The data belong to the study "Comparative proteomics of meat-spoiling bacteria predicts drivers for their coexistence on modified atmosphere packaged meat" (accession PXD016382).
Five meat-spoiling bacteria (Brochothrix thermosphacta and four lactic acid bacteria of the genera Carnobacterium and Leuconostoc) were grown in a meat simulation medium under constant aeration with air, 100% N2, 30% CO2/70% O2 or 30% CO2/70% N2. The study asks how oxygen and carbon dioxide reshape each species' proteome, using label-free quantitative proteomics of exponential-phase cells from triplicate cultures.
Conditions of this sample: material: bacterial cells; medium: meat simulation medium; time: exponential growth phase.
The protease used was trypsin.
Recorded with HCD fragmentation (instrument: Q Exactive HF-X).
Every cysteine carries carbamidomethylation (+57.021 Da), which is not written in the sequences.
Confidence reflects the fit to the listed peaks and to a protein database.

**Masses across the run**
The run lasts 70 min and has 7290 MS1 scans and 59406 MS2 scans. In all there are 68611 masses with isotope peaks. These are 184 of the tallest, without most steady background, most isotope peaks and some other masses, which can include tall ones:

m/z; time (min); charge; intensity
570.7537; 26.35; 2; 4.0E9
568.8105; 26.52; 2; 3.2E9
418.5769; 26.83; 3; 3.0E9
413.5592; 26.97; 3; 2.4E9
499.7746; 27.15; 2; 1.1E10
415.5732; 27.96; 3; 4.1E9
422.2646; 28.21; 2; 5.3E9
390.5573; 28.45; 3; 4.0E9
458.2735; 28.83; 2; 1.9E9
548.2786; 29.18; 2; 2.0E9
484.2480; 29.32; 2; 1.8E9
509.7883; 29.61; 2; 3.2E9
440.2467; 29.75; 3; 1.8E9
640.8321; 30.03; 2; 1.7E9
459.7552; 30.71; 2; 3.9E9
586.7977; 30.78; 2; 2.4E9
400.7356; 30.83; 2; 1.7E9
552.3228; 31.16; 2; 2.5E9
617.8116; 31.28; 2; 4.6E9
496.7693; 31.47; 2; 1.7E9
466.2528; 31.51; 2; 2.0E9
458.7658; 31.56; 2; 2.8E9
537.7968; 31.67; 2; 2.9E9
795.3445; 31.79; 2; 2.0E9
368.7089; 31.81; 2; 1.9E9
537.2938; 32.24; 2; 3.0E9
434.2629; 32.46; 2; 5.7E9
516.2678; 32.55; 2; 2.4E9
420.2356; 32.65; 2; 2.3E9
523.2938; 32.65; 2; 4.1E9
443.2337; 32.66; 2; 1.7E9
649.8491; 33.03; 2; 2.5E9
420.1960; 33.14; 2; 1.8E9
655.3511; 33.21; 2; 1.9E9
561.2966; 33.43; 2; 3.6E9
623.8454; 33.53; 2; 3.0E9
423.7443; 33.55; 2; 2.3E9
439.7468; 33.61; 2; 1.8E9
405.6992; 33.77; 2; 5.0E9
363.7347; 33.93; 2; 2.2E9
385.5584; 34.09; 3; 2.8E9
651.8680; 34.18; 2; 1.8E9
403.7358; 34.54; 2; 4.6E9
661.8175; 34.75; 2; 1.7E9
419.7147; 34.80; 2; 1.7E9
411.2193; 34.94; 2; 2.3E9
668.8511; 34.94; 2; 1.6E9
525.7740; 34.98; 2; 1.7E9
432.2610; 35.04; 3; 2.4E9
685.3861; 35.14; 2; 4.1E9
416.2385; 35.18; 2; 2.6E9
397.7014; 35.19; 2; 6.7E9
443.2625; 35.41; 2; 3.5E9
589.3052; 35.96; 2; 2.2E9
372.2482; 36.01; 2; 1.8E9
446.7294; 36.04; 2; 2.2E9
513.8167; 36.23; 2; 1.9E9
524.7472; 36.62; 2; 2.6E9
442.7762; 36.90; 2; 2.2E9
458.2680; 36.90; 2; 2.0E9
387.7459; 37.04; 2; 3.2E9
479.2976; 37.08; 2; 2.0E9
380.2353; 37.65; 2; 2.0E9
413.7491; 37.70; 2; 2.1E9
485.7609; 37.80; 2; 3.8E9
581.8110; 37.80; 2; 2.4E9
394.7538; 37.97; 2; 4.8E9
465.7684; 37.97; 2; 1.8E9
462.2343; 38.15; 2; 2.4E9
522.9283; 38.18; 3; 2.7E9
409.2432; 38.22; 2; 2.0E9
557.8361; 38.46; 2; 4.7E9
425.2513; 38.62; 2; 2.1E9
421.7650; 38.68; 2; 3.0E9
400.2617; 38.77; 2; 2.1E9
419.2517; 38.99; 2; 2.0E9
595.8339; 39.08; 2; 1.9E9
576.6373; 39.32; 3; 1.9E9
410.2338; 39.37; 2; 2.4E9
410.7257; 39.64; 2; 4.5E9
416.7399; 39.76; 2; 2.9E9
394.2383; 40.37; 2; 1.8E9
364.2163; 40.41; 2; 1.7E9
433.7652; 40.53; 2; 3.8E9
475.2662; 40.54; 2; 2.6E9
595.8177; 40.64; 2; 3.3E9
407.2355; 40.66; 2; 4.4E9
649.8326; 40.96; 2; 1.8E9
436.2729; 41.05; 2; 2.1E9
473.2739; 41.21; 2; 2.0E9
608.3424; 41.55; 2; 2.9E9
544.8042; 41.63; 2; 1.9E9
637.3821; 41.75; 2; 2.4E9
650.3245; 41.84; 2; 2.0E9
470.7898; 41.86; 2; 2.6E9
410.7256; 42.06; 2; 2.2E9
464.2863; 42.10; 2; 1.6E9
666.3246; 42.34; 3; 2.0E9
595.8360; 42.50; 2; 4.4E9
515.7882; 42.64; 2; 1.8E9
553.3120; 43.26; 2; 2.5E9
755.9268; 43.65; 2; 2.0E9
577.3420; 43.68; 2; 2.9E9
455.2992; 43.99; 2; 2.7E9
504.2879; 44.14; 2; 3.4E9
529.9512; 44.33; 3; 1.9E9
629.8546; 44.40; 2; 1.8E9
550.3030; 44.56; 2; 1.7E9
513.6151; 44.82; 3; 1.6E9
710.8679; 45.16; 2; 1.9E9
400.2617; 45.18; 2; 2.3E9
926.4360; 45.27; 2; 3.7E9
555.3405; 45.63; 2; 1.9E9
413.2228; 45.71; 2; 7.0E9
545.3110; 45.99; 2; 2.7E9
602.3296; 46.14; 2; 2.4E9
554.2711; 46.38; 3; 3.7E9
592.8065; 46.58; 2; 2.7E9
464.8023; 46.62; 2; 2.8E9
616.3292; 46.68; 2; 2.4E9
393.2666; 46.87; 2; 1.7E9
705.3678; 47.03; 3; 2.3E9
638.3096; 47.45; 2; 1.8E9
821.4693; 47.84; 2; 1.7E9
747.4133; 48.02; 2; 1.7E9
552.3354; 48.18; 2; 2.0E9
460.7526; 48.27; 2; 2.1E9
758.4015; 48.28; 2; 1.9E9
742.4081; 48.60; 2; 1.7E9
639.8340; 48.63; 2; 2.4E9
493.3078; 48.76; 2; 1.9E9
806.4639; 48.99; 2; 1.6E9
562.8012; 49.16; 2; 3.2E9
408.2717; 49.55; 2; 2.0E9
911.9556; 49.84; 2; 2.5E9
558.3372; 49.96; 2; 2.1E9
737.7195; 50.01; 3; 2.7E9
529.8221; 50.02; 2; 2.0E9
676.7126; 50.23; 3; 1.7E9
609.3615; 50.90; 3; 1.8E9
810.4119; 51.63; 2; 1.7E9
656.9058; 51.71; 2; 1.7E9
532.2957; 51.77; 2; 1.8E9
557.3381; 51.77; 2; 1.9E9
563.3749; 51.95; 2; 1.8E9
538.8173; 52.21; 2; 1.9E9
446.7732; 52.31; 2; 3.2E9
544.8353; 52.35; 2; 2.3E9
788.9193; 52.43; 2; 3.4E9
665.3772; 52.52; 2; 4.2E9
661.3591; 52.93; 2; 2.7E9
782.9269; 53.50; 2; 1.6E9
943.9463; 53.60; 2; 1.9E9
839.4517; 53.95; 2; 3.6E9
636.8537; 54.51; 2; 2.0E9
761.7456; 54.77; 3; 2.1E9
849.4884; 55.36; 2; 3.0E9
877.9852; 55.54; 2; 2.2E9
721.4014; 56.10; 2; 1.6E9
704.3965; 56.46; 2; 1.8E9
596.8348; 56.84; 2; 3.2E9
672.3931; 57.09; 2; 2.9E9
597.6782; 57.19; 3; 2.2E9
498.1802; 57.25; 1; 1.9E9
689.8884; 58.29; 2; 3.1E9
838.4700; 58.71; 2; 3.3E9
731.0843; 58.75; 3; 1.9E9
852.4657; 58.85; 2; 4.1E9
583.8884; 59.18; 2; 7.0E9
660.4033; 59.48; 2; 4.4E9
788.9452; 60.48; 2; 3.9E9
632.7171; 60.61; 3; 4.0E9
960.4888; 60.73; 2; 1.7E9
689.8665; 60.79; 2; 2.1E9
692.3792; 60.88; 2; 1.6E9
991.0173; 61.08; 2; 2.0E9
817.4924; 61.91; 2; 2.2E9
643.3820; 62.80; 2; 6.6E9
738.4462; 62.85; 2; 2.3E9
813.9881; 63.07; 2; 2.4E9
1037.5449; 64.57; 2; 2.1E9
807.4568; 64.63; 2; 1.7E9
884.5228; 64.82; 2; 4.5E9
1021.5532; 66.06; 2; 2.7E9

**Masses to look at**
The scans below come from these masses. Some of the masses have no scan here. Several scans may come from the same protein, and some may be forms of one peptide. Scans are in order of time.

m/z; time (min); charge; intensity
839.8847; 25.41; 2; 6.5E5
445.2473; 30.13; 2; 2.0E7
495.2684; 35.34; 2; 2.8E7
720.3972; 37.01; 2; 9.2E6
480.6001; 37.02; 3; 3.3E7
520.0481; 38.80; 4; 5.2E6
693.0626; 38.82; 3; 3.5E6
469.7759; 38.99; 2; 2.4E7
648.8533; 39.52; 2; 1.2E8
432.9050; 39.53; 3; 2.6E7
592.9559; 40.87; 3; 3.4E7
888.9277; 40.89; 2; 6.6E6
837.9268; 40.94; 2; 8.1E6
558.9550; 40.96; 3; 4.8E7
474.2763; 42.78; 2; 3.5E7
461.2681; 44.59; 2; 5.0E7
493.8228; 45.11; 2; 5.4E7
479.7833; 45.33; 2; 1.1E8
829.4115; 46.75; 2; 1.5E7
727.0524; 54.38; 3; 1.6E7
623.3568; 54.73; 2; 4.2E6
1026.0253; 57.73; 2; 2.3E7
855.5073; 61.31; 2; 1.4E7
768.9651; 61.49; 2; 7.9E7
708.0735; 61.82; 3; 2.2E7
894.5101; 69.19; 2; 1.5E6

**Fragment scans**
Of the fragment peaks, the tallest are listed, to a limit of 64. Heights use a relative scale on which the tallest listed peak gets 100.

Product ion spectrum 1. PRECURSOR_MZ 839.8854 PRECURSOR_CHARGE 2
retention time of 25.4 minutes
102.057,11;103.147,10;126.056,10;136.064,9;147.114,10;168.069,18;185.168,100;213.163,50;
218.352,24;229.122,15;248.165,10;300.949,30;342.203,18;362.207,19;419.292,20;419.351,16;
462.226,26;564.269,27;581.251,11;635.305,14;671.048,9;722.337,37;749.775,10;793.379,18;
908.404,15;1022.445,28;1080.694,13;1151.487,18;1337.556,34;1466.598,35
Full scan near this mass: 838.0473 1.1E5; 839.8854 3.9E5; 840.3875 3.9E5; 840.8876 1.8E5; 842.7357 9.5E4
Explained peaks: {"immonium E": 102.057, "y1": 147.114, "a2": 185.168, "b2": 213.163, "int(VE)": 229.122, "y2": 248.165, "b3": 342.203, "y3": 362.207, "y5": 564.269, "y6": 635.305, "y7": 722.337, "y8": 793.379, "y9": 908.404, "y10": 1022.445, "y11": 1151.487, "y13": 1337.556, "y14": 1466.598}
Best candidate: IVEGEENDASASDNTK, probability 99%
From: Chromosomal replication initiator protein DnaA (dnaA, A0A1D2KLJ2)

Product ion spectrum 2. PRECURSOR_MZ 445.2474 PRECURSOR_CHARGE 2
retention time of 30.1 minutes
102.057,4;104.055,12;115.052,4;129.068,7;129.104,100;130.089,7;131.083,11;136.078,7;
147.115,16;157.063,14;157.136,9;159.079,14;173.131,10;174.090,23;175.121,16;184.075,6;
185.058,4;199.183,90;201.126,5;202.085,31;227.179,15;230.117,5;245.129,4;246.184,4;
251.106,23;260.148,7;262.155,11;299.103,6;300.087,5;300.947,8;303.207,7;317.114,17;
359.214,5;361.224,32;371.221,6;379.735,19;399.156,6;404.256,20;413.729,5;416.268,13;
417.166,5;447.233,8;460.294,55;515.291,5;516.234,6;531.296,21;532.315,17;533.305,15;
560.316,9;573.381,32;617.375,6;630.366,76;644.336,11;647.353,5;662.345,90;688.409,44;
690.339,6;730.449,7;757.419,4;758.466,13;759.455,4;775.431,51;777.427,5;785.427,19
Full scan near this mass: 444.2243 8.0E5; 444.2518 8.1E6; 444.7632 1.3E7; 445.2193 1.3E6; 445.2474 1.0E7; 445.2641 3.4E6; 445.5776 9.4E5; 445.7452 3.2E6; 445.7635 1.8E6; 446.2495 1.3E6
Explained peaks: {"a2": 174.090, "y1": 175.121, "b2-H2O": 184.075, "b2-NH3": 185.058, "b2": 202.085, "y2-NH3": 245.129, "y2": 262.155, "b3-H2O": 299.103, "b3-NH3": 300.087, "b3": 317.114, "y3": 361.224, "y4": 460.294, "y5": 573.381, "y6": 688.409}
Best candidate: NSDIVVSR, probability 99%
From: UDP-N-acetylglucosamine--N-acetylmuramyl-(pentapeptide) pyrophosphoryl-undecaprenol N-acetylglucosamine transferase (murG, A0A1D2JR26)

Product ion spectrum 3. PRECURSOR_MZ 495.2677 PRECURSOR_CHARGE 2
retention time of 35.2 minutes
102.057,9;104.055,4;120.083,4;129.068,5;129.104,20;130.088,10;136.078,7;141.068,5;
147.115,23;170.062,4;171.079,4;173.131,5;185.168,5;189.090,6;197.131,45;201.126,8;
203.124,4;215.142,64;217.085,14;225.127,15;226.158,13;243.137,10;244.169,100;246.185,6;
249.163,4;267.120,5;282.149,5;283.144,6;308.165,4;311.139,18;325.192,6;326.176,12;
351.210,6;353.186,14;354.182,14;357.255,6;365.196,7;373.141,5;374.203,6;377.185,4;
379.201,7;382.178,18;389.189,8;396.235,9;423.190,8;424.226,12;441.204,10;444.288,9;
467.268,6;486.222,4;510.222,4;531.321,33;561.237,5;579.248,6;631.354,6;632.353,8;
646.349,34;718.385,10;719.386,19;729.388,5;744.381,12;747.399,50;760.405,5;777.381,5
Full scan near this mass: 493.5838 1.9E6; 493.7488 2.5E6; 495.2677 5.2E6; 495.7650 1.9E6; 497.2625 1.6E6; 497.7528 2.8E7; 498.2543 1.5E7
Explained peaks: {"a1": 102.057, "y1-H2O": 129.104, "y1-NH3": 130.088, "y1": 147.115, "int(SL-CO)": 173.131, "int(TD-CO)": 189.090, "int(SL)": 201.126, "a2": 215.142, "int(TD)": 217.085, "b2-H2O": 225.127, "y2-H2O": 226.158, "b2": 243.137, "y2": 244.169, "b3-H2O": 326.176, "y3": 357.255, "y7-H2O++": 365.196, "y7++": 374.203, "b4-H2O": 441.204, "y4": 444.288, "y5": 531.321, "y6": 646.349, "y7-H2O": 729.388, "y7": 747.399}
Best candidate: ELTDSSLPK, probability 99%
From: Chromosomal replication initiator protein DnaA (dnaA, A0A1D2KLJ2)

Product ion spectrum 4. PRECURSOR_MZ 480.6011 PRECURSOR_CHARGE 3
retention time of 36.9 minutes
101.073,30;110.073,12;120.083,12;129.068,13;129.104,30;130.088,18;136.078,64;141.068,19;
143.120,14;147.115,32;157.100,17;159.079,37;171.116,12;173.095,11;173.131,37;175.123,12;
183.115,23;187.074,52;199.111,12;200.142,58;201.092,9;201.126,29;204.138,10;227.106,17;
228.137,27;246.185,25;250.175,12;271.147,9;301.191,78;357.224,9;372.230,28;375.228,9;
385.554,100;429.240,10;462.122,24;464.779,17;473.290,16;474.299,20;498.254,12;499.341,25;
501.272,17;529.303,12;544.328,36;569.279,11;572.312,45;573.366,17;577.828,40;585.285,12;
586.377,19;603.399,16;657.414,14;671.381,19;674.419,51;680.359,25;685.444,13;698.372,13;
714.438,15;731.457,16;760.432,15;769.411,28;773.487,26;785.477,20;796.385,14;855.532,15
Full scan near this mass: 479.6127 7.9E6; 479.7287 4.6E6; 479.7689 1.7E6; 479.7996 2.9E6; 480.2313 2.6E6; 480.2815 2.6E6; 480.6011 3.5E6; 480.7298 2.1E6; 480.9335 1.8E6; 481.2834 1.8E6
Explained peaks: {"immonium H": 110.073, "immonium F": 120.083, "y1-H2O": 129.104, "y1-NH3": 130.088, "y1": 147.115, "y2": 204.138, "y3": 301.191, "y4": 372.230, "b5": 498.254, "y5": 501.272, "y6": 572.312, "b6": 585.285, "y7": 671.381, "b7-H2O": 680.359, "b7": 698.372, "b8": 769.411}
Best candidate: FAHAASLAVAEAPGK, probability 99%
From: Chromosomal replication initiator protein DnaA (dnaA, A0A1D2KLJ2)

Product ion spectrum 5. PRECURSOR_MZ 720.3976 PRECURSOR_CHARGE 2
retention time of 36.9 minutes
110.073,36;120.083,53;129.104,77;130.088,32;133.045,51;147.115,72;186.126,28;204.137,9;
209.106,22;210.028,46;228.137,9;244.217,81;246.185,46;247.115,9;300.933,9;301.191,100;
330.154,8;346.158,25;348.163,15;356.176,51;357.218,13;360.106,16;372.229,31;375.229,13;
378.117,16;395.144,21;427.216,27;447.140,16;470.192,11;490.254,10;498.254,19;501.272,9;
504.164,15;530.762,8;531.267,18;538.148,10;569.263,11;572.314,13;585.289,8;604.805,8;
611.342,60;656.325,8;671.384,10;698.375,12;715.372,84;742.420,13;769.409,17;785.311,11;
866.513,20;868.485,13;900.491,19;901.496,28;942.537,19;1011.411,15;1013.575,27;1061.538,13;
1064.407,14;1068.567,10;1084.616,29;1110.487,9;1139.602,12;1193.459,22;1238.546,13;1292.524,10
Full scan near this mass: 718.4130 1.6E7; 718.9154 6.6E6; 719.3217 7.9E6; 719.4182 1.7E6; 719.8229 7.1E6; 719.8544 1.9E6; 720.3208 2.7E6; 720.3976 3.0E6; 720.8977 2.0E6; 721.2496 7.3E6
The same neutral mass as scan 4, at another charge and at about the same time. Recurring here: that scan's b8, y1, y2, y3, y4, y5, y6 and y7.
Explained peaks: {"immonium H": 110.073, "immonium F": 120.083, "y1-H2O": 129.104, "y1-NH3": 130.088, "y1": 147.115, "y2-H2O": 186.126, "y2": 204.137, "int(AH)": 209.106, "y3": 301.191, "b3": 356.176, "y4": 372.229, "b4": 427.216, "b5": 498.254, "y5": 501.272, "y6": 572.314, "b6": 585.289, "y13++": 611.342, "y7": 671.384, "b7": 698.375, "y8": 742.420, "b8": 769.409, "b9": 868.485, "y10": 942.537, "y11": 1013.575, "b11": 1068.567, "y12": 1084.616, "b12": 1139.602}
Best candidate: FAHAASLAVAEAPGK, probability 99%
From: Chromosomal replication initiator protein DnaA (dnaA, A0A1D2KLJ2)

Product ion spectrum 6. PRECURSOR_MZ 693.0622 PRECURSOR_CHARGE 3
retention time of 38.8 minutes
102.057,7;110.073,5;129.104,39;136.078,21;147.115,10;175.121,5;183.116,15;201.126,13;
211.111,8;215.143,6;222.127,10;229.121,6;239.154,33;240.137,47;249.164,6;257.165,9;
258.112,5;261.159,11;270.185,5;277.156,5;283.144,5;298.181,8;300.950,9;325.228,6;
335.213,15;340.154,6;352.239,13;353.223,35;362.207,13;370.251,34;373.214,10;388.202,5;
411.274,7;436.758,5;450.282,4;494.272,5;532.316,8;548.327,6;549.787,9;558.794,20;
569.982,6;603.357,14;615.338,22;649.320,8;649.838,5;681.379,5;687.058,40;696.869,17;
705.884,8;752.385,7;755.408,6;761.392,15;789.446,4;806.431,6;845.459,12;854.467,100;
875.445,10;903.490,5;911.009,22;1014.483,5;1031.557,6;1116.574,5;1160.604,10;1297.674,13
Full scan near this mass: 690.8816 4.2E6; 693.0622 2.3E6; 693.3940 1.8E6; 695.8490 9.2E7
Explained peaks: {"immonium E": 102.057, "immonium H": 110.073, "y1-H2O": 129.104, "y1": 147.115, "int(TV-H2O)": 183.116, "int(TV)": 201.126, "int(LT)": 215.143, "b2-H2O": 239.154, "b2-NH3": 240.137, "b2": 257.165, "int(EQ)": 258.112, "y2": 261.159, "int(PTV)": 298.181, "b3-H2O": 352.239, "b3-NH3": 353.223, "y3": 362.207, "b3": 370.251, "b8-H2O++": 450.282, "y5": 532.316, "int(PTVIH)": 548.327, "y16+++": 569.982, "y6": 603.357, "precursor-H2O+++": 687.058, "y13-H2O++": 696.869, "y13++": 705.884, "y14++": 755.408, "y8": 789.446, "y16-H2O++": 845.459, "y16++": 854.467, "y9": 903.490, "y17++": 911.009, "y10": 1031.557, "y11": 1160.604, "y12": 1297.674}
Best candidate: QKIPTVIHEQNSVAGLTNK, probability 99%
From: UDP-N-acetylglucosamine--N-acetylmuramyl-(pentapeptide) pyrophosphoryl-undecaprenol N-acetylglucosamine transferase (murG, A0A1D2JR26)

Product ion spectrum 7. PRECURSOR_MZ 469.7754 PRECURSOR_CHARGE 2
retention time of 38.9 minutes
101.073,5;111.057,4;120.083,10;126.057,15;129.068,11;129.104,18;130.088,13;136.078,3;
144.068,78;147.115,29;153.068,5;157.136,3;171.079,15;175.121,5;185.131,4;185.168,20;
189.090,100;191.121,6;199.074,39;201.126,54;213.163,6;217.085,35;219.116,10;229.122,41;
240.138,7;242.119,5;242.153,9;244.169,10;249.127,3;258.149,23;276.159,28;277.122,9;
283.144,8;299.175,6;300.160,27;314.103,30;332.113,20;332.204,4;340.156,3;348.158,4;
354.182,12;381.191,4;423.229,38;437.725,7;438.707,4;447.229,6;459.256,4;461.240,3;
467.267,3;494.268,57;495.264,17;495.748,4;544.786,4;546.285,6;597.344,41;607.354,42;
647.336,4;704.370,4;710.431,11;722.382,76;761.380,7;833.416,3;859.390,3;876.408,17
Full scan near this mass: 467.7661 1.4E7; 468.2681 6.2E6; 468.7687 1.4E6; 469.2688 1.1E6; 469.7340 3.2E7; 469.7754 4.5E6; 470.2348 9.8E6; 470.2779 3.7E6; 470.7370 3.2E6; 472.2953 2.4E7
Explained peaks: {"y1-H2O": 129.104, "y1-NH3": 130.088, "y1": 147.115, "a2": 201.126, "b2": 229.122, "y2": 244.169, "y6++": 299.175, "y6": 597.344, "y7": 710.431}
Best candidate: DIIPNAAPK, probability 95%
From: Chromosomal replication initiator protein DnaA (dnaA, A0A1D2KLJ2)
Probably co-isolated: DTDLAFEK/2 at m/z 469.73, with b2 217.085, y2 276.159, b3 332.113, y3 423.229, y4 494.268, y5 607.354, y6 722.382

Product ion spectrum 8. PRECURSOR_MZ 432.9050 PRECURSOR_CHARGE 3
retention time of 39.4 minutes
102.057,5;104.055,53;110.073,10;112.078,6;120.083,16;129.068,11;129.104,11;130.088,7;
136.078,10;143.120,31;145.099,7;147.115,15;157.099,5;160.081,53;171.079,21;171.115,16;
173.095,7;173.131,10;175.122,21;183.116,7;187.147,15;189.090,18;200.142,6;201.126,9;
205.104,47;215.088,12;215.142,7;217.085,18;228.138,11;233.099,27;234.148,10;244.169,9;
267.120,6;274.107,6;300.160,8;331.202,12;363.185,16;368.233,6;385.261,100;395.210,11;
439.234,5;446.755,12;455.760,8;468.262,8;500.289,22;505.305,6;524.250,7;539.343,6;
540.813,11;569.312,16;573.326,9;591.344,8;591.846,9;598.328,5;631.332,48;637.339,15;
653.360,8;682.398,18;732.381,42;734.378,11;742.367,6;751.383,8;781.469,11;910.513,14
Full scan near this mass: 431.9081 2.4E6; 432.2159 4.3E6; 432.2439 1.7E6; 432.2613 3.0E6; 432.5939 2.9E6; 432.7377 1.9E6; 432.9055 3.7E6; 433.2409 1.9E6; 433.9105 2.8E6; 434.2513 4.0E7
Explained peaks: {"immonium E": 102.057, "immonium H": 110.073, "y1-H2O": 129.104, "y1-NH3": 130.088, "y1": 147.115, "y3-H2O++": 157.099, "a2": 189.090, "b2": 217.085, "y2": 244.169, "b3": 274.107, "int(GIE)": 300.160, "y3": 331.202, "int(LTHS)": 439.234, "y8-H2O++": 446.755, "y8++": 455.760, "y4": 468.262, "y10++": 540.813, "y5": 569.312, "y11++": 598.328, "y6": 682.398, "y7": 781.469, "y8": 910.513}
Best candidate: TDGIEVLTHSPK, probability 99%
From: Aminopeptidase P family protein (CNY62_01680, A0A1D2KV11)

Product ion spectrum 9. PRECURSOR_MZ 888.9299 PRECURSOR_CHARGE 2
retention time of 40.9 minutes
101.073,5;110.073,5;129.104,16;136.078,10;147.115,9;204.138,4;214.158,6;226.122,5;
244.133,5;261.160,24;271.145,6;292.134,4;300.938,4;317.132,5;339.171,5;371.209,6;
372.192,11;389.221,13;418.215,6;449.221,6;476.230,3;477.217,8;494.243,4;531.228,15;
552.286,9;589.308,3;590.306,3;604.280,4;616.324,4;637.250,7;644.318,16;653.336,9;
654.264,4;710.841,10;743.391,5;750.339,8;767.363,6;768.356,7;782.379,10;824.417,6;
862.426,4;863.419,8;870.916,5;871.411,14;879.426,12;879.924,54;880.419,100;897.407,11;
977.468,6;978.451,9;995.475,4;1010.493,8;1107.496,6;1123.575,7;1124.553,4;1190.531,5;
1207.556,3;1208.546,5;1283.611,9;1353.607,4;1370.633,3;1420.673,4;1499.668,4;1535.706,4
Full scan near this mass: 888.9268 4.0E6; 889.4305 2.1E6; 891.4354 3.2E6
Explained peaks: {"a1": 101.073, "immonium H": 110.073, "y1-H2O": 129.104, "immonium Y": 136.078, "y1": 147.115, "a2": 214.158, "y2-NH3": 244.133, "y2": 261.160, "int(YQ)": 292.134, "b3-H2O": 339.171, "y3-H2O": 371.209, "y3-NH3": 372.192, "y3": 389.221, "b4-H2O": 476.230, "b4-NH3": 477.217, "b4": 494.243, "y4": 552.286, "b10-H2O++": 604.280, "b5-NH3": 637.250, "y5": 653.336, "y11++": 710.841, "b12-NH3++": 750.339, "b6": 767.363, "y12++": 768.356, "y6": 782.379, "b7-NH3": 863.419, "precursor-H2O++": 879.924, "precursor-NH3++": 880.419, "y7": 897.407, "b8-H2O": 977.468, "b8-NH3": 978.451, "b8": 995.475, "y8": 1010.493, "b9-NH3": 1107.496, "y9": 1123.575, "b10-H2O": 1207.556, "b10-NH3": 1208.546, "y10": 1283.611, "b11-H2O": 1370.633, "y11": 1420.673, "b12-NH3": 1499.668, "y12": 1535.706}
Best candidate: QLDHCLLDETYQNK, probability 99%
From: UDP-N-acetylglucosamine--N-acetylmuramyl-(pentapeptide) pyrophosphoryl-undecaprenol N-acetylglucosamine transferase (murG, A0A1D2JR26)

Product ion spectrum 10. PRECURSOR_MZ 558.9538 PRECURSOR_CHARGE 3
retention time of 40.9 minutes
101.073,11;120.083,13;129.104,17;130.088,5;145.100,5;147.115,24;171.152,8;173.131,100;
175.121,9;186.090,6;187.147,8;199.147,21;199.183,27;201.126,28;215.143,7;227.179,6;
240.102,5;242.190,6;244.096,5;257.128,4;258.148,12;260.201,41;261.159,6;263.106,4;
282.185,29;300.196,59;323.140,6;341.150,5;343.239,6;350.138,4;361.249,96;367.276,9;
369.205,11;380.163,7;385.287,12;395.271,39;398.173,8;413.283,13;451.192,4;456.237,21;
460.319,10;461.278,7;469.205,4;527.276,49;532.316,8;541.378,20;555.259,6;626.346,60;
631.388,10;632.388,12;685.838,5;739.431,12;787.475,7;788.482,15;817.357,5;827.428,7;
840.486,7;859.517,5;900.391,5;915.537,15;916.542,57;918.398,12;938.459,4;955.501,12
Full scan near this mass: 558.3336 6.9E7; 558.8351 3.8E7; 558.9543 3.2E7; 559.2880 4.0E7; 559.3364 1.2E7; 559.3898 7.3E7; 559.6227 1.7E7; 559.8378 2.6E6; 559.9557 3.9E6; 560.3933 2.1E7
Explained peaks: {"a1": 101.073, "immonium F": 120.083, "y1": 175.121, "b2": 186.090, "b3-NH3": 240.102, "b3": 257.128, "int(VAS)": 258.148, "b4-NH3": 341.150, "int(SFD)": 350.138, "y3": 369.205, "b5-NH3": 398.173, "int(SFDT)": 451.192, "y4": 456.237, "y5": 527.276, "b7-H2O": 555.259, "y6": 626.346, "y7": 739.431, "b9-H2O": 817.357, "y8": 840.486, "y9": 955.501}
Best candidate: QGATGASFDTIVASGHR, probability 99%
From: Aminopeptidase P family protein (CNY62_01680, A0A1D2KV11)

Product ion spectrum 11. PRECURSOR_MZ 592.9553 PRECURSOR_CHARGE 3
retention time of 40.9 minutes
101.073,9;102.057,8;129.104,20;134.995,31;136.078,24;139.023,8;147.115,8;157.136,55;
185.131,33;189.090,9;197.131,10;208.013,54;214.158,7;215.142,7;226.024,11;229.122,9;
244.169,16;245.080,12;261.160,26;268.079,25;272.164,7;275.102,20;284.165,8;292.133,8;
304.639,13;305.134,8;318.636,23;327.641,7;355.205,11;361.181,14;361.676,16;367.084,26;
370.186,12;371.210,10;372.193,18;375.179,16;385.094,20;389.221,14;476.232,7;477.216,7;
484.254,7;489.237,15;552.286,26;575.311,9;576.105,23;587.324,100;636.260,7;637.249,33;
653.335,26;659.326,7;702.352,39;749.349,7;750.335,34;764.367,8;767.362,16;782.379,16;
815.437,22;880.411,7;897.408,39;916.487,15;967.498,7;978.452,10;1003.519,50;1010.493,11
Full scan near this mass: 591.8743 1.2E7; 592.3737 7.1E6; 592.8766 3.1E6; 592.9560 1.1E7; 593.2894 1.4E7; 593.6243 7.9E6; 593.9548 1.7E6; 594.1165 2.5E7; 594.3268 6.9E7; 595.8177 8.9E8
Same neutral mass as scan 9, at another charge and at about the same time. The peaks in common include scan 9's y1, y2, y3, y4, y5, y6, y7 and y8.
Explained peaks: {"a1": 101.073, "immonium E": 102.057, "y1-H2O": 129.104, "immonium Y": 136.078, "y1": 147.115, "a2": 214.158, "y2": 261.160, "b5-H2O++": 318.636, "b5++": 327.641, "y3-H2O": 371.210, "y3-NH3": 372.193, "b6-H2O++": 375.179, "y3": 389.221, "b4-H2O": 476.232, "b4-NH3": 477.216, "b8-H2O++": 489.237, "y4": 552.286, "b5-H2O": 636.260, "b5-NH3": 637.249, "y5": 653.335, "b6-H2O": 749.349, "b6-NH3": 750.335, "y6-H2O": 764.367, "b6": 767.362, "y6": 782.379, "y7": 897.408, "b8-NH3": 978.452, "y8": 1010.493}
Best candidate: QLDHCLLDETYQNK, probability 99%
From: UDP-N-acetylglucosamine--N-acetylmuramyl-(pentapeptide) pyrophosphoryl-undecaprenol N-acetylglucosamine transferase (murG, A0A1D2JR26)

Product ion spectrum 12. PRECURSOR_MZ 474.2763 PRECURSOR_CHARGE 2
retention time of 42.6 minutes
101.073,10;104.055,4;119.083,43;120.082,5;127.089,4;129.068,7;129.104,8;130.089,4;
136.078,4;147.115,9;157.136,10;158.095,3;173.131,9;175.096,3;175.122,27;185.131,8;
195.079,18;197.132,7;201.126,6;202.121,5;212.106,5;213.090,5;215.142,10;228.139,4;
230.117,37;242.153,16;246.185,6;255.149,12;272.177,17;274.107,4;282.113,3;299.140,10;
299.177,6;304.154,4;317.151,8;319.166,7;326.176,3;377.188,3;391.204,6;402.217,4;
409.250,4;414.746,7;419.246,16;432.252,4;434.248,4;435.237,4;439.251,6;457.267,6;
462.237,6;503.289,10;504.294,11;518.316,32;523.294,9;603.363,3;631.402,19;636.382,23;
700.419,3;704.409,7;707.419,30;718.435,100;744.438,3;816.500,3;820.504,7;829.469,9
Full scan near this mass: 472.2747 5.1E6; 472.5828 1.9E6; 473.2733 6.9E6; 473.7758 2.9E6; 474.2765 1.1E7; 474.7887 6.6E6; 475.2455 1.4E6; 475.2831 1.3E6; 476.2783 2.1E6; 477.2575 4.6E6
Explained peaks: {"immonium Q": 101.073, "immonium F": 120.082, "y1-NH3": 158.095, "int(SI-CO)": 173.131, "y1": 175.122, "int(SI)": 201.126, "a2": 202.121, "b2-H2O": 212.106, "b2-NH3": 213.090, "b2": 230.117, "y2-NH3": 255.149, "y2": 272.177, "b3-H2O": 299.140, "b3": 317.151, "y3-NH3": 402.217, "y7-H2O++": 414.746, "y3": 419.246, "y4": 518.316, "y5": 631.402, "y6-H2O": 700.419, "y6": 718.435, "y7-NH3": 829.469}
Best candidate: TQSIVFPR, probability 99%
From: Chromosomal replication initiator protein DnaA (dnaA, A0A1D2KLJ2)
Probably co-isolated: GALAINYVK/2 at m/z 474.78, with b2 129.068, y1 147.115, b3 242.153, y2 246.185, y3 409.250, y4 523.294, y5 636.382, y6 707.419, y7 820.504

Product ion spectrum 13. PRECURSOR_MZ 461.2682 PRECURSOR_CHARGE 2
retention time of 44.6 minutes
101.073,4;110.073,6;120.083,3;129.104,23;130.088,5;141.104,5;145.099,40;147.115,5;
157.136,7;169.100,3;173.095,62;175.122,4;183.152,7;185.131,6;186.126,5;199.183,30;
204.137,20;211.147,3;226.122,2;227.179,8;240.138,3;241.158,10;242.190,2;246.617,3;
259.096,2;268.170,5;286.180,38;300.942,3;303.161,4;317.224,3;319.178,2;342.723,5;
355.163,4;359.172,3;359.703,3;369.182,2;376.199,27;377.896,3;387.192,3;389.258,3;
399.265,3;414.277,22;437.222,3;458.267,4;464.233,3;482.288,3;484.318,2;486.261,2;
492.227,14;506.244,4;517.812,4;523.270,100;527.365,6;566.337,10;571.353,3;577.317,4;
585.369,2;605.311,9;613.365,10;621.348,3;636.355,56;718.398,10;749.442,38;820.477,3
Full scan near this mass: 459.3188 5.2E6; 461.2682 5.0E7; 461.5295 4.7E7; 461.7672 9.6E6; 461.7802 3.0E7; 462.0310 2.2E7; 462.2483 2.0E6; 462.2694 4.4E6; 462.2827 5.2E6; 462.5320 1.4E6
Explained peaks: {"immonium F": 120.083, "a2": 145.099, "int(AL-CO)": 157.136, "b2": 173.095, "y1": 175.122, "int(AL)": 185.131, "int(LI-CO)": 199.183, "int(LI)": 227.179, "b3-H2O": 268.170, "b3": 286.180, "y3": 319.178, "y4-NH3": 359.172, "y4": 376.199, "b4": 399.265, "y5-NH3": 506.244, "y5": 523.270, "y6": 636.355, "y7": 749.442, "y8": 820.477}
Best candidate: TALIFGGSR, probability 99%
From: UDP-N-acetylglucosamine--N-acetylmuramyl-(pentapeptide) pyrophosphoryl-undecaprenol N-acetylglucosamine transferase (murG, A0A1D2JR26)

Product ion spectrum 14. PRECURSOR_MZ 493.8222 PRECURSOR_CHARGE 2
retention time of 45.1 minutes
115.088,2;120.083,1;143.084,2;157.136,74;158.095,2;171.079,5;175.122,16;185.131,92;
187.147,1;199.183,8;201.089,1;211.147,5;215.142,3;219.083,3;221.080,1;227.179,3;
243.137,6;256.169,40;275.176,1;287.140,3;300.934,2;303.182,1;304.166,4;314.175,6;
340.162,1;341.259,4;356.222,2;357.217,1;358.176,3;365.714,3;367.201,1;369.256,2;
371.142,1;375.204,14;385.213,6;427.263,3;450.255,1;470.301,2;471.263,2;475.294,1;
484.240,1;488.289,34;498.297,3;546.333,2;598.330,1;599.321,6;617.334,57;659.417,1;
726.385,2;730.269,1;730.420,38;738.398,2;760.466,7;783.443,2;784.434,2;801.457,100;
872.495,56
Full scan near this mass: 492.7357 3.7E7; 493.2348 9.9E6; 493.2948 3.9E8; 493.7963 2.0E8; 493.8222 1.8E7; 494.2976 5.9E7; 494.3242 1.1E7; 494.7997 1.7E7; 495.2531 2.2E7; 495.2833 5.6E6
Explained peaks: {"a2": 199.183, "b2": 227.179, "y2": 275.176, "y4": 475.294, "y5": 546.333, "y6": 659.417, "y7": 760.466}
Best candidate: IITIASIQK, probability 90%
From: Chromosomal replication initiator protein DnaA (dnaA, A0A1D2KLJ2)
Probably co-isolated: IAALELAER/2 at m/z 493.29, with y1 175.122, b2 185.131, b3 256.169, y2 304.166, b4 369.256, y3 375.204, y4 488.289, b5 498.297, y5 617.334, y6 730.420, y7 801.457, y8 872.495

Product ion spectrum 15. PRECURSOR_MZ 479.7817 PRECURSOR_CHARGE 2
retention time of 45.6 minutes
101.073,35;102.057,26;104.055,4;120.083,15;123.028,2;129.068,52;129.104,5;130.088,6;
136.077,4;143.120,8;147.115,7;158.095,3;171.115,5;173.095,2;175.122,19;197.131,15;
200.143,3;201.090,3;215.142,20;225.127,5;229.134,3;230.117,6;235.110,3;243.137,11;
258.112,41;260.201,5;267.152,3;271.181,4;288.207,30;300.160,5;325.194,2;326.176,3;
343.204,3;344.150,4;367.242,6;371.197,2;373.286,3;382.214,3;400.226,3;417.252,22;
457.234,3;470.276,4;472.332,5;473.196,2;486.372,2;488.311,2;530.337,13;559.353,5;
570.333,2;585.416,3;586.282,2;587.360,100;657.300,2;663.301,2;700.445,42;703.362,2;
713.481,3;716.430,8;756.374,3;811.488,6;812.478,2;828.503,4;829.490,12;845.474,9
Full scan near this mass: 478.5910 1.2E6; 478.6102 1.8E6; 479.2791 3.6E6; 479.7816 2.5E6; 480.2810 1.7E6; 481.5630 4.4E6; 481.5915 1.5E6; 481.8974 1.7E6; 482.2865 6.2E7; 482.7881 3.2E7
Explained peaks: {"immonium E": 102.057, "y1-H2O": 129.104, "y1-NH3": 130.088, "y1": 147.115, "a2": 215.142, "b2-H2O": 225.127, "b2": 243.137, "y2": 260.201, "y3": 373.286, "b4": 473.196, "y4": 486.372, "b5": 586.282, "y6": 716.430, "y7": 845.474}
Best candidate: IEDDILIK, probability 90%
From: Aminopeptidase P family protein (CNY62_01680, A0A1D2KV11)
Probably co-isolated: GAELGIEIR/2 at m/z 479.28, with b2 129.068, y1 175.122, b3 258.112, y2 288.207, b4 371.197, y3 417.252, y4 530.337, y5 587.360, y6 700.445, y7 829.490

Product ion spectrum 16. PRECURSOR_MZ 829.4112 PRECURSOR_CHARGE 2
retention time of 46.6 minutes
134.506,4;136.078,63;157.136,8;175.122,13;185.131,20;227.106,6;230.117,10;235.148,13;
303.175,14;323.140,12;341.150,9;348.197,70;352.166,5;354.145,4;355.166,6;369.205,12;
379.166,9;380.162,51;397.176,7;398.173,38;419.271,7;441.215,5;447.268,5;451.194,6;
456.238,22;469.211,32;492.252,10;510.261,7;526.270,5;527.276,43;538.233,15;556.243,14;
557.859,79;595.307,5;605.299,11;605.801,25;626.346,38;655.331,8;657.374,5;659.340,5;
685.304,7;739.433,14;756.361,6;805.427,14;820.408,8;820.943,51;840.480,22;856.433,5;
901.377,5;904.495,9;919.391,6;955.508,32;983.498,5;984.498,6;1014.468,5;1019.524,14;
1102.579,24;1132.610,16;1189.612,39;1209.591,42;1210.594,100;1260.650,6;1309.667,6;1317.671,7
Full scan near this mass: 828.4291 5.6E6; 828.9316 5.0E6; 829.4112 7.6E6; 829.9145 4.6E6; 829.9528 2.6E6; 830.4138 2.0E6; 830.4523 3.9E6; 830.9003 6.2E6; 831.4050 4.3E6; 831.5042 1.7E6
Compared with scan 10, the neutral mass is about 17.03 Da lighter. Shared peaks include that scan's y1, y3, y4, y5, y6, y7, y8 and y9.
Explained peaks: {"y1": 175.122, "int(GAT)": 230.117, "b4-H2O": 323.140, "b4": 341.150, "y3": 369.205, "b5-H2O": 380.162, "b5": 398.173, "a6": 441.215, "y4": 456.238, "b6": 469.211, "y5": 527.276, "b7-H2O": 538.233, "b7": 556.243, "y11++": 595.307, "y6": 626.346, "y13++": 659.340, "b8-H2O": 685.304, "y7": 739.433, "precursor-H2O++": 820.408, "y8": 840.480, "b10-H2O": 901.377, "b10": 919.391, "y9": 955.508, "b11-H2O": 1014.468, "y10": 1102.579, "y11": 1189.612, "y12": 1260.650, "y13": 1317.671}
Best candidate: [Gln->pyro-Glu]-QGATGASFDTIVASGHR, probability 99%
From: Aminopeptidase P family protein (CNY62_01680, A0A1D2KV11)

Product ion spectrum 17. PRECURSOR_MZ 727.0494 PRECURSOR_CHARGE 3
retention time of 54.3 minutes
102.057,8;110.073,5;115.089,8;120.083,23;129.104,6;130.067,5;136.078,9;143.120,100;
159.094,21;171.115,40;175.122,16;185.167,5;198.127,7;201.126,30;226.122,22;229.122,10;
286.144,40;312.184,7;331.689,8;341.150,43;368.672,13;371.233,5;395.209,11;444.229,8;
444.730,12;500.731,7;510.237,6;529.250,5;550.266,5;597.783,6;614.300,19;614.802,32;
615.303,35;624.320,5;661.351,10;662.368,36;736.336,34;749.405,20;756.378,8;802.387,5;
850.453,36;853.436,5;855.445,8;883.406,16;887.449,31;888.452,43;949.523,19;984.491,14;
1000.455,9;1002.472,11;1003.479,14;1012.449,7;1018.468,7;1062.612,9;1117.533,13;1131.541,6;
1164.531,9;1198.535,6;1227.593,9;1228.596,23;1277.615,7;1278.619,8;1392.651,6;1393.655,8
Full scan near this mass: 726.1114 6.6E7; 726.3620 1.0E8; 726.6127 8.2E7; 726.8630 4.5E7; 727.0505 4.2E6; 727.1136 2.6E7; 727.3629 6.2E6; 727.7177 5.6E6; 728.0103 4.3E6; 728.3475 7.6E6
Explained peaks: {"immonium E": 102.057, "immonium Y": 136.078, "y1": 175.122, "y5++": 331.689, "b9-H2O++": 500.731, "b10-H2O++": 550.266, "y5": 662.368, "y6": 749.405, "b7": 802.387, "y7": 850.453, "y8": 949.523, "b9-H2O": 1000.455, "b9": 1018.468, "y9": 1062.612, "b10": 1117.533}
Best candidate: KMDEQGIESVLVTSPYNLR, probability 90%
From: Aminopeptidase P family protein (CNY62_01680, A0A1D2KV11)
Probably co-isolated: YHEVLNVEWEFPEDGYR/3 at m/z 728.01, with y3 395.209, y4 510.237, b4 529.250, y6 736.336, b6 756.378, b7 855.445, y7 883.406, b8 984.491, y8 1012.449, y9 1198.535

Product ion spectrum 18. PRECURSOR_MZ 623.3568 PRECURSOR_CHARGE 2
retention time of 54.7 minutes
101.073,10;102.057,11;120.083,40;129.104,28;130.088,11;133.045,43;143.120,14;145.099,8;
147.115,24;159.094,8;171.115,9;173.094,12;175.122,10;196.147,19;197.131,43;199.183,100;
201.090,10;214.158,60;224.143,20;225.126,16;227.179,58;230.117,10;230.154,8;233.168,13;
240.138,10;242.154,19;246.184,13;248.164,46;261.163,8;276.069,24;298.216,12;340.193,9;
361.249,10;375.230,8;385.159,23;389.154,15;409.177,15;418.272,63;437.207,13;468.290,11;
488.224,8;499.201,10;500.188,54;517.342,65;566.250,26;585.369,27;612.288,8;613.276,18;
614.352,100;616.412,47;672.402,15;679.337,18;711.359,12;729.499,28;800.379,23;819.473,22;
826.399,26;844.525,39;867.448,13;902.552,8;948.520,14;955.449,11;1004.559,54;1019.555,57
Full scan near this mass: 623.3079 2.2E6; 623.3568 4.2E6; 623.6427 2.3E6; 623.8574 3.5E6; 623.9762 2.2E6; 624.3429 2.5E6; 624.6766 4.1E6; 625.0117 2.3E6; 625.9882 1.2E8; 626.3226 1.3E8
Explained peaks: {"a1": 101.073, "y1-H2O": 129.104, "y1-NH3": 130.088, "immonium C(cam)": 133.045, "int(GL-CO)": 143.120, "y1": 147.115, "int(GL)": 171.115, "a2": 214.158, "b2-H2O": 224.143, "b2-NH3": 225.126, "y2-H2O": 230.154, "b2": 242.154, "y2": 248.164, "int(CD)": 276.069, "y3": 361.249, "b3-NH3": 385.159, "int(LCD)": 389.154, "y4": 418.272, "int(CDLV)": 488.224, "b4-H2O": 499.201, "b4-NH3": 500.188, "y5": 517.342, "b5-H2O": 612.288, "b5-NH3": 613.276, "precursor-H2O++": 614.352, "y6": 616.412, "b6-H2O": 711.359, "y7": 729.499, "y8": 844.525, "b8-H2O": 867.448, "y9": 1004.559}
Best candidate: QLCDLVVGLTK, probability 99%
From: UDP-N-acetylglucosamine--N-acetylmuramyl-(pentapeptide) pyrophosphoryl-undecaprenol N-acetylglucosamine transferase (murG, A0A1D2JR26)
Probably co-isolated: LTNHGYNIEFIEMMR/3 at m/z 623.31, with y1 175.122, y3 437.207, y4 566.250, y5 679.337, b7 800.379, y7 955.449

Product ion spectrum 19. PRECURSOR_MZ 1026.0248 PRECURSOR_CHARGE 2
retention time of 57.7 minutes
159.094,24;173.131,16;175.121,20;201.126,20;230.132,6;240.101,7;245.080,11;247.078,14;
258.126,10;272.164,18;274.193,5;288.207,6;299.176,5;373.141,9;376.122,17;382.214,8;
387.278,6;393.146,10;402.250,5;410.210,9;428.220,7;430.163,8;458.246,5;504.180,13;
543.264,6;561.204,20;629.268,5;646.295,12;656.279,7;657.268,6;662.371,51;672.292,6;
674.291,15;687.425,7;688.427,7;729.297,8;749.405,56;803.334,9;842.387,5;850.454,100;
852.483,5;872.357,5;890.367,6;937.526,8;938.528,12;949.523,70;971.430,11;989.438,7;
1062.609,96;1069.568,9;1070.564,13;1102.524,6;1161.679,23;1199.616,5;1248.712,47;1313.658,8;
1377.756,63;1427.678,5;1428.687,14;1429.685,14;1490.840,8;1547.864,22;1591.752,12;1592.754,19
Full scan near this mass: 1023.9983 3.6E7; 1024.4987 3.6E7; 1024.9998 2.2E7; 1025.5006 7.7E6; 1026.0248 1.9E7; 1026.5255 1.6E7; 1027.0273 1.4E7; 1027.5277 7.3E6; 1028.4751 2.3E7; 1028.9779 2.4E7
Relative to scan 17, the neutral mass is about 128.09 Da lighter. Shared peaks include scan 17's y1, y5, y6, y7, y8 and y9. Shifted by that mass: scan 17's b7 to 674.291 (b6 here), b9 to 890.367 (b8 here), b10 to 989.438 (b9 here).
Explained peaks: {"int(VT-CO)": 173.131, "y1": 175.121, "int(VT)": 201.126, "int(DE)": 245.080, "b2": 247.078, "y2": 288.207, "int(QGI)": 299.176, "int(DEQ)": 373.141, "b3": 376.122, "y3": 402.250, "int(EQGI)": 428.220, "int(DEQG)": 430.163, "b4": 504.180, "b5": 561.204, "a6": 646.295, "b6-H2O": 656.279, "b6-NH3": 657.268, "y5": 662.371, "b6": 674.291, "y6": 749.405, "b7": 803.334, "y7": 850.454, "b8-H2O": 872.357, "b8": 890.367, "y8": 949.523, "b9-H2O": 971.430, "b9": 989.438, "y9": 1062.609, "b10": 1102.524, "y10": 1161.679, "y11": 1248.712, "y12": 1377.756, "y13": 1490.840, "y14": 1547.864}
Best candidate: MDEQGIESVLVTSPYNLR, probability 99%
From: Aminopeptidase P family protein (CNY62_01680, A0A1D2KV11)

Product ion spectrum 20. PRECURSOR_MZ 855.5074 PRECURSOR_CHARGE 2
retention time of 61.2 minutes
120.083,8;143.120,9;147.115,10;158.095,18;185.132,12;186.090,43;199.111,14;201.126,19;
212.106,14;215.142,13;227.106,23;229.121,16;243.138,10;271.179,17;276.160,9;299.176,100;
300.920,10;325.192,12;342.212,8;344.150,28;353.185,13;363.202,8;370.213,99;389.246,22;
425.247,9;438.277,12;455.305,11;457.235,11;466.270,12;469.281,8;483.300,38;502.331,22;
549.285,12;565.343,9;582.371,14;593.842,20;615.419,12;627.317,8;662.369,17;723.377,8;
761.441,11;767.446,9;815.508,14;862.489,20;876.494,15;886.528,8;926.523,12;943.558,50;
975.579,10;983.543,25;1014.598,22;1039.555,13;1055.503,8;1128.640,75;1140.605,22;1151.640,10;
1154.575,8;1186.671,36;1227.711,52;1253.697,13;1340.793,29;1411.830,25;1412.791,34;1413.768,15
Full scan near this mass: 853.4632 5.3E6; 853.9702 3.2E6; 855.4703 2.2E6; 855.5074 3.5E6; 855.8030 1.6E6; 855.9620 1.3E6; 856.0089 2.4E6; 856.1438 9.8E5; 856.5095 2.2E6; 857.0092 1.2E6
Explained peaks: {"y1": 147.115, "a2": 158.095, "int(AL)": 185.132, "b2": 186.090, "int(EI-CO)": 215.142, "int(EI)": 243.138, "a3": 271.179, "y2": 276.160, "b3": 299.176, "b4-NH3": 353.185, "b4": 370.213, "y3": 389.246, "a5": 455.305, "b5-NH3": 466.270, "b5": 483.300, "y4": 502.331, "b6-NH3": 565.343, "b6": 582.371, "y5": 615.419, "b8": 767.446, "y8": 886.528, "y9-NH3": 926.523, "y9": 943.558, "y10": 1014.598, "y11": 1128.640, "y12": 1227.711, "y13": 1340.793, "y14": 1411.830}
Best candidate: NALALVNAGAAEIILEK, probability 99%
From: UDP-N-acetylglucosamine--N-acetylmuramyl-(pentapeptide) pyrophosphoryl-undecaprenol N-acetylglucosamine transferase (murG, A0A1D2JR26)
Probably co-isolated: FLHTLSNLGPAPEPNLTVLWSTR/3 at m/z 855.14, with y3 363.202, y4 549.285, y5 662.369, y6 761.441, y7 862.489, y8 975.579, b9 983.543, b11 1151.640, y10 1186.671

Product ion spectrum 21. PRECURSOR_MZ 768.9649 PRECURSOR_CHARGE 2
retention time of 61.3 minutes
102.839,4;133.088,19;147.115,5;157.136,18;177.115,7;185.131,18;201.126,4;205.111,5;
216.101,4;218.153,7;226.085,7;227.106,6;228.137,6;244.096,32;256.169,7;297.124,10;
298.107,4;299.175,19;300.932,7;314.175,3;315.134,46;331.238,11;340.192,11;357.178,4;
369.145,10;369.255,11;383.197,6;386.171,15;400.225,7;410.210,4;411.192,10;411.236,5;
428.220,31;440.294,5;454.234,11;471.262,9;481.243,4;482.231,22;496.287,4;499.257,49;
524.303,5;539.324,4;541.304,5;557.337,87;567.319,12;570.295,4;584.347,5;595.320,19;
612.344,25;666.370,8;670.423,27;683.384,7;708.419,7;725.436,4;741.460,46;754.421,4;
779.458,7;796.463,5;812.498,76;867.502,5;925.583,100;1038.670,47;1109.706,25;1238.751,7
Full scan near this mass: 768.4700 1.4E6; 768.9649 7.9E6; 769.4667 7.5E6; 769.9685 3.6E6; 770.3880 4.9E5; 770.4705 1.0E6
Explained peaks: {"y1": 147.115, "a2": 157.136, "b2": 185.131, "y2-NH3": 201.126, "int(NE-CO)": 216.101, "y2": 218.153, "int(NE-H2O)": 226.085, "int(PE)": 227.106, "int(LN)": 228.137, "int(NE)": 244.096, "int(IAA)": 256.169, "int(NEA-H2O)": 297.124, "b3": 299.175, "int(EAI)": 314.175, "int(NEA)": 315.134, "y3": 331.238, "int(LPE)": 340.192, "int(AIIA)": 369.255, "a4": 400.225, "b4-H2O": 410.210, "b4-NH3": 411.192, "b4": 428.220, "a5": 471.262, "b5-H2O": 481.243, "b5-NH3": 482.231, "b5": 499.257, "y5-H2O": 539.324, "y5": 557.337, "a6": 584.347, "b6-NH3": 595.320, "b6": 612.344, "y6": 670.423, "b7": 725.436, "y7": 741.460, "b8": 796.463, "y8": 812.498, "b9": 867.502, "y9": 925.583, "y10": 1038.670, "y11": 1109.706, "y12": 1238.751}
Best candidate: ALNEAIIAALPELAK, probability 99%
From: UDP-N-acetylglucosamine--N-acetylmuramyl-(pentapeptide) pyrophosphoryl-undecaprenol N-acetylglucosamine transferase (murG, A0A1D2JR26)

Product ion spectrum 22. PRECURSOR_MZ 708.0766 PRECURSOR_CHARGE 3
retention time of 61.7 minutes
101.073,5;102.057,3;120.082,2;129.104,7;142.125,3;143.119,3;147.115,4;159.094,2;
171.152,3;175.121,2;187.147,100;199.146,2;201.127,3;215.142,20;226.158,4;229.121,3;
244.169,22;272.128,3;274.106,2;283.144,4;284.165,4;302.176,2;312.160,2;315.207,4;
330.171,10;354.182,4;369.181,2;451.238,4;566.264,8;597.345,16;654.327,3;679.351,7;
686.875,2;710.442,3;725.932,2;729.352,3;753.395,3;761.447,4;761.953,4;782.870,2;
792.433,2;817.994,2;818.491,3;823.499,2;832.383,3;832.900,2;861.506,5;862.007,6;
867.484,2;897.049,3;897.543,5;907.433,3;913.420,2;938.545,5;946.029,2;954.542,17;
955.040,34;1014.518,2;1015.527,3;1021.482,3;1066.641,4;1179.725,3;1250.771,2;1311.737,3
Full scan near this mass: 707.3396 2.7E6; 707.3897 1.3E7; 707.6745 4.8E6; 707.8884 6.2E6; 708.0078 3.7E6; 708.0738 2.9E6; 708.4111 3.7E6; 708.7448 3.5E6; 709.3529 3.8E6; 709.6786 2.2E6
Relative to scan 7, this peptide measures about 1183.67 Da heavier. Shared peaks include that scan's y1, y2 and y6.
Explained peaks: {"immonium E": 102.057, "y1-H2O": 129.104, "y1": 147.115, "a2": 187.147, "int(SL)": 201.127, "b2": 215.142, "y2-H2O": 226.158, "int(ID)": 229.121, "y2": 244.169, "int(AAE)": 272.128, "int(DAS)": 274.106, "int(PNA)": 283.144, "a3": 302.176, "b3-H2O": 312.160, "y3": 315.207, "b3": 330.171, "int(PNAA)": 354.182, "int(PNAAP)": 451.238, "y6": 597.345, "y14++": 725.932, "y15++": 761.447, "y15++ isotope": 761.953, "y16++": 817.994, "y16++ isotope": 818.491, "y17++": 861.506, "y17++ isotope": 862.007, "y9": 938.545, "y19-NH3++": 946.029, "y19++": 954.542, "y19++ isotope": 955.040, "y10": 1066.641, "y11": 1179.725, "y12": 1250.771}
Best candidate: TIDASLAAEALKDIIPNAAPK, probability 99%
From: Chromosomal replication initiator protein DnaA (dnaA, A0A1D2KLJ2)

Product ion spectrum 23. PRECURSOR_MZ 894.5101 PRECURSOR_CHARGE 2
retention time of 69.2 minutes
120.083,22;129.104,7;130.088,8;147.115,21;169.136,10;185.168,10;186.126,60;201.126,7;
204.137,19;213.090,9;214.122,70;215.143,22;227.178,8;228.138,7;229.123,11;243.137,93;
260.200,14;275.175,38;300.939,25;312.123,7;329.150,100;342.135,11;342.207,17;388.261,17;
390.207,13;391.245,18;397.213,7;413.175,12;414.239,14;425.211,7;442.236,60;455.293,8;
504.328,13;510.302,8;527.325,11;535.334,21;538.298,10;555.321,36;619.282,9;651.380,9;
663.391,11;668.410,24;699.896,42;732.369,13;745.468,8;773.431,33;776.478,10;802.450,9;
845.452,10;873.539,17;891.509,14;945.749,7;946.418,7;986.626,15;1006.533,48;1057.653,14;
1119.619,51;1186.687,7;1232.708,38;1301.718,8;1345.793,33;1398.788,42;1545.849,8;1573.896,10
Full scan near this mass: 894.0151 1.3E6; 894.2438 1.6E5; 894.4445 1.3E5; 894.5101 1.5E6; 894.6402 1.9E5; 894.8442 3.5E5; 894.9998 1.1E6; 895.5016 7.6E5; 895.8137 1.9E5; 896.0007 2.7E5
Explained peaks: {"immonium F": 120.083, "y1-H2O": 129.104, "y1-NH3": 130.088, "y1": 147.115, "a2": 186.126, "int(DI-CO)": 201.126, "y2": 204.137, "b2": 214.122, "int(IL)": 227.178, "int(DI)": 229.123, "y3": 275.175, "b3-NH3": 312.123, "b3": 329.150, "int(DIL)": 342.207, "y4": 388.261, "a4": 414.239, "b4-NH3": 425.211, "b4": 442.236, "int(DILL)": 455.293, "a5": 527.325, "y5": 535.334, "b5-NH3": 538.298, "b5": 555.321, "b6-NH3": 651.380, "y6": 663.391, "b6": 668.410, "y7": 776.478, "y8": 891.509, "y9": 1006.533, "y10": 1119.619, "y11": 1232.708, "y12": 1345.793, "y14": 1573.896}
Best candidate: NVDILLIDDIQFIAGK via the M+1 peak, probability 99%
From: Chromosomal replication initiator protein DnaA (dnaA, A0A1D2KLJ2)

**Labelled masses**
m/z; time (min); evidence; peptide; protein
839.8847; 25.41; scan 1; IVEGEENDASASDNTK; dnaA
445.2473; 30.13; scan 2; NSDIVVSR; murG
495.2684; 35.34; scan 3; ELTDSSLPK; dnaA
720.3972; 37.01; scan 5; FAHAASLAVAEAPGK; dnaA
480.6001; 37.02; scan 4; FAHAASLAVAEAPGK; dnaA
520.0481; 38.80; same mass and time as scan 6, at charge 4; QKIPTVIHEQNSVAGLTNK; murG
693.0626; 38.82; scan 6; QKIPTVIHEQNSVAGLTNK; murG
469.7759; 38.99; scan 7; DIIPNAAPK; dnaA
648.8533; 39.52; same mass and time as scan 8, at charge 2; TDGIEVLTHSPK; Aminopeptidase P family protein (A0A1D2KV11)
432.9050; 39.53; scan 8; TDGIEVLTHSPK; Aminopeptidase P family protein (A0A1D2KV11)
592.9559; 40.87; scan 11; QLDHCLLDETYQNK; murG
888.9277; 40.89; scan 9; QLDHCLLDETYQNK; murG
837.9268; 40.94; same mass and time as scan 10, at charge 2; QGATGASFDTIVASGHR; Aminopeptidase P family protein (A0A1D2KV11)
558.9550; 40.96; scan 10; QGATGASFDTIVASGHR; Aminopeptidase P family protein (A0A1D2KV11)
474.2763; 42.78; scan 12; TQSIVFPR; dnaA
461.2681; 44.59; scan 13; TALIFGGSR; murG
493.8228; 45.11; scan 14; IITIASIQK; dnaA
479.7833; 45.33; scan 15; IEDDILIK; Aminopeptidase P family protein (A0A1D2KV11)
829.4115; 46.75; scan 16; [Gln->pyro-Glu]-QGATGASFDTIVASGHR; Aminopeptidase P family protein (A0A1D2KV11)
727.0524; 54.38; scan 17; KMDEQGIESVLVTSPYNLR; Aminopeptidase P family protein (A0A1D2KV11)
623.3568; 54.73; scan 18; QLCDLVVGLTK; murG
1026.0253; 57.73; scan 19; MDEQGIESVLVTSPYNLR; Aminopeptidase P family protein (A0A1D2KV11)
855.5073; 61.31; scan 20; NALALVNAGAAEIILEK; murG
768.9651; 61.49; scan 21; ALNEAIIAALPELAK; murG
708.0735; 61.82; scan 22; TIDASLAAEALKDIIPNAAPK; dnaA
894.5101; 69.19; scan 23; NVDILLIDDIQFIAGK via the M+1 peak; dnaA

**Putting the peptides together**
- Scans 1, 3, 4, 5, 7, 12, 14, 22 and 23: 8 peptides of Chromosomal replication initiator protein DnaA (dnaA, A0A1D2KLJ2). These scans cover residues 79-94, 128-142, 207-222, 332-361, 380-387 and 396-404 of its 447 residues.
- Scans 2, 6, 9, 11, 13, 18, 20 and 21: 7 peptides of UDP-N-acetylglucosamine--N-acetylmuramyl-(pentapeptide) pyrophosphoryl-undecaprenol N-acetylglucosamine transferase (murG, A0A1D2JR26). These scans cover residues 114-132, 189-197, 201-215, 259-266, 298-314, 324-337 and 353-363 of its 363 residues.
- Scans 8, 10, 15, 16, 17 and 19: 5 peptides of Aminopeptidase P family protein (CNY62_01680, A0A1D2KV11). These scans cover residues 10-28, 174-190 and 329-348 of its 353 residues.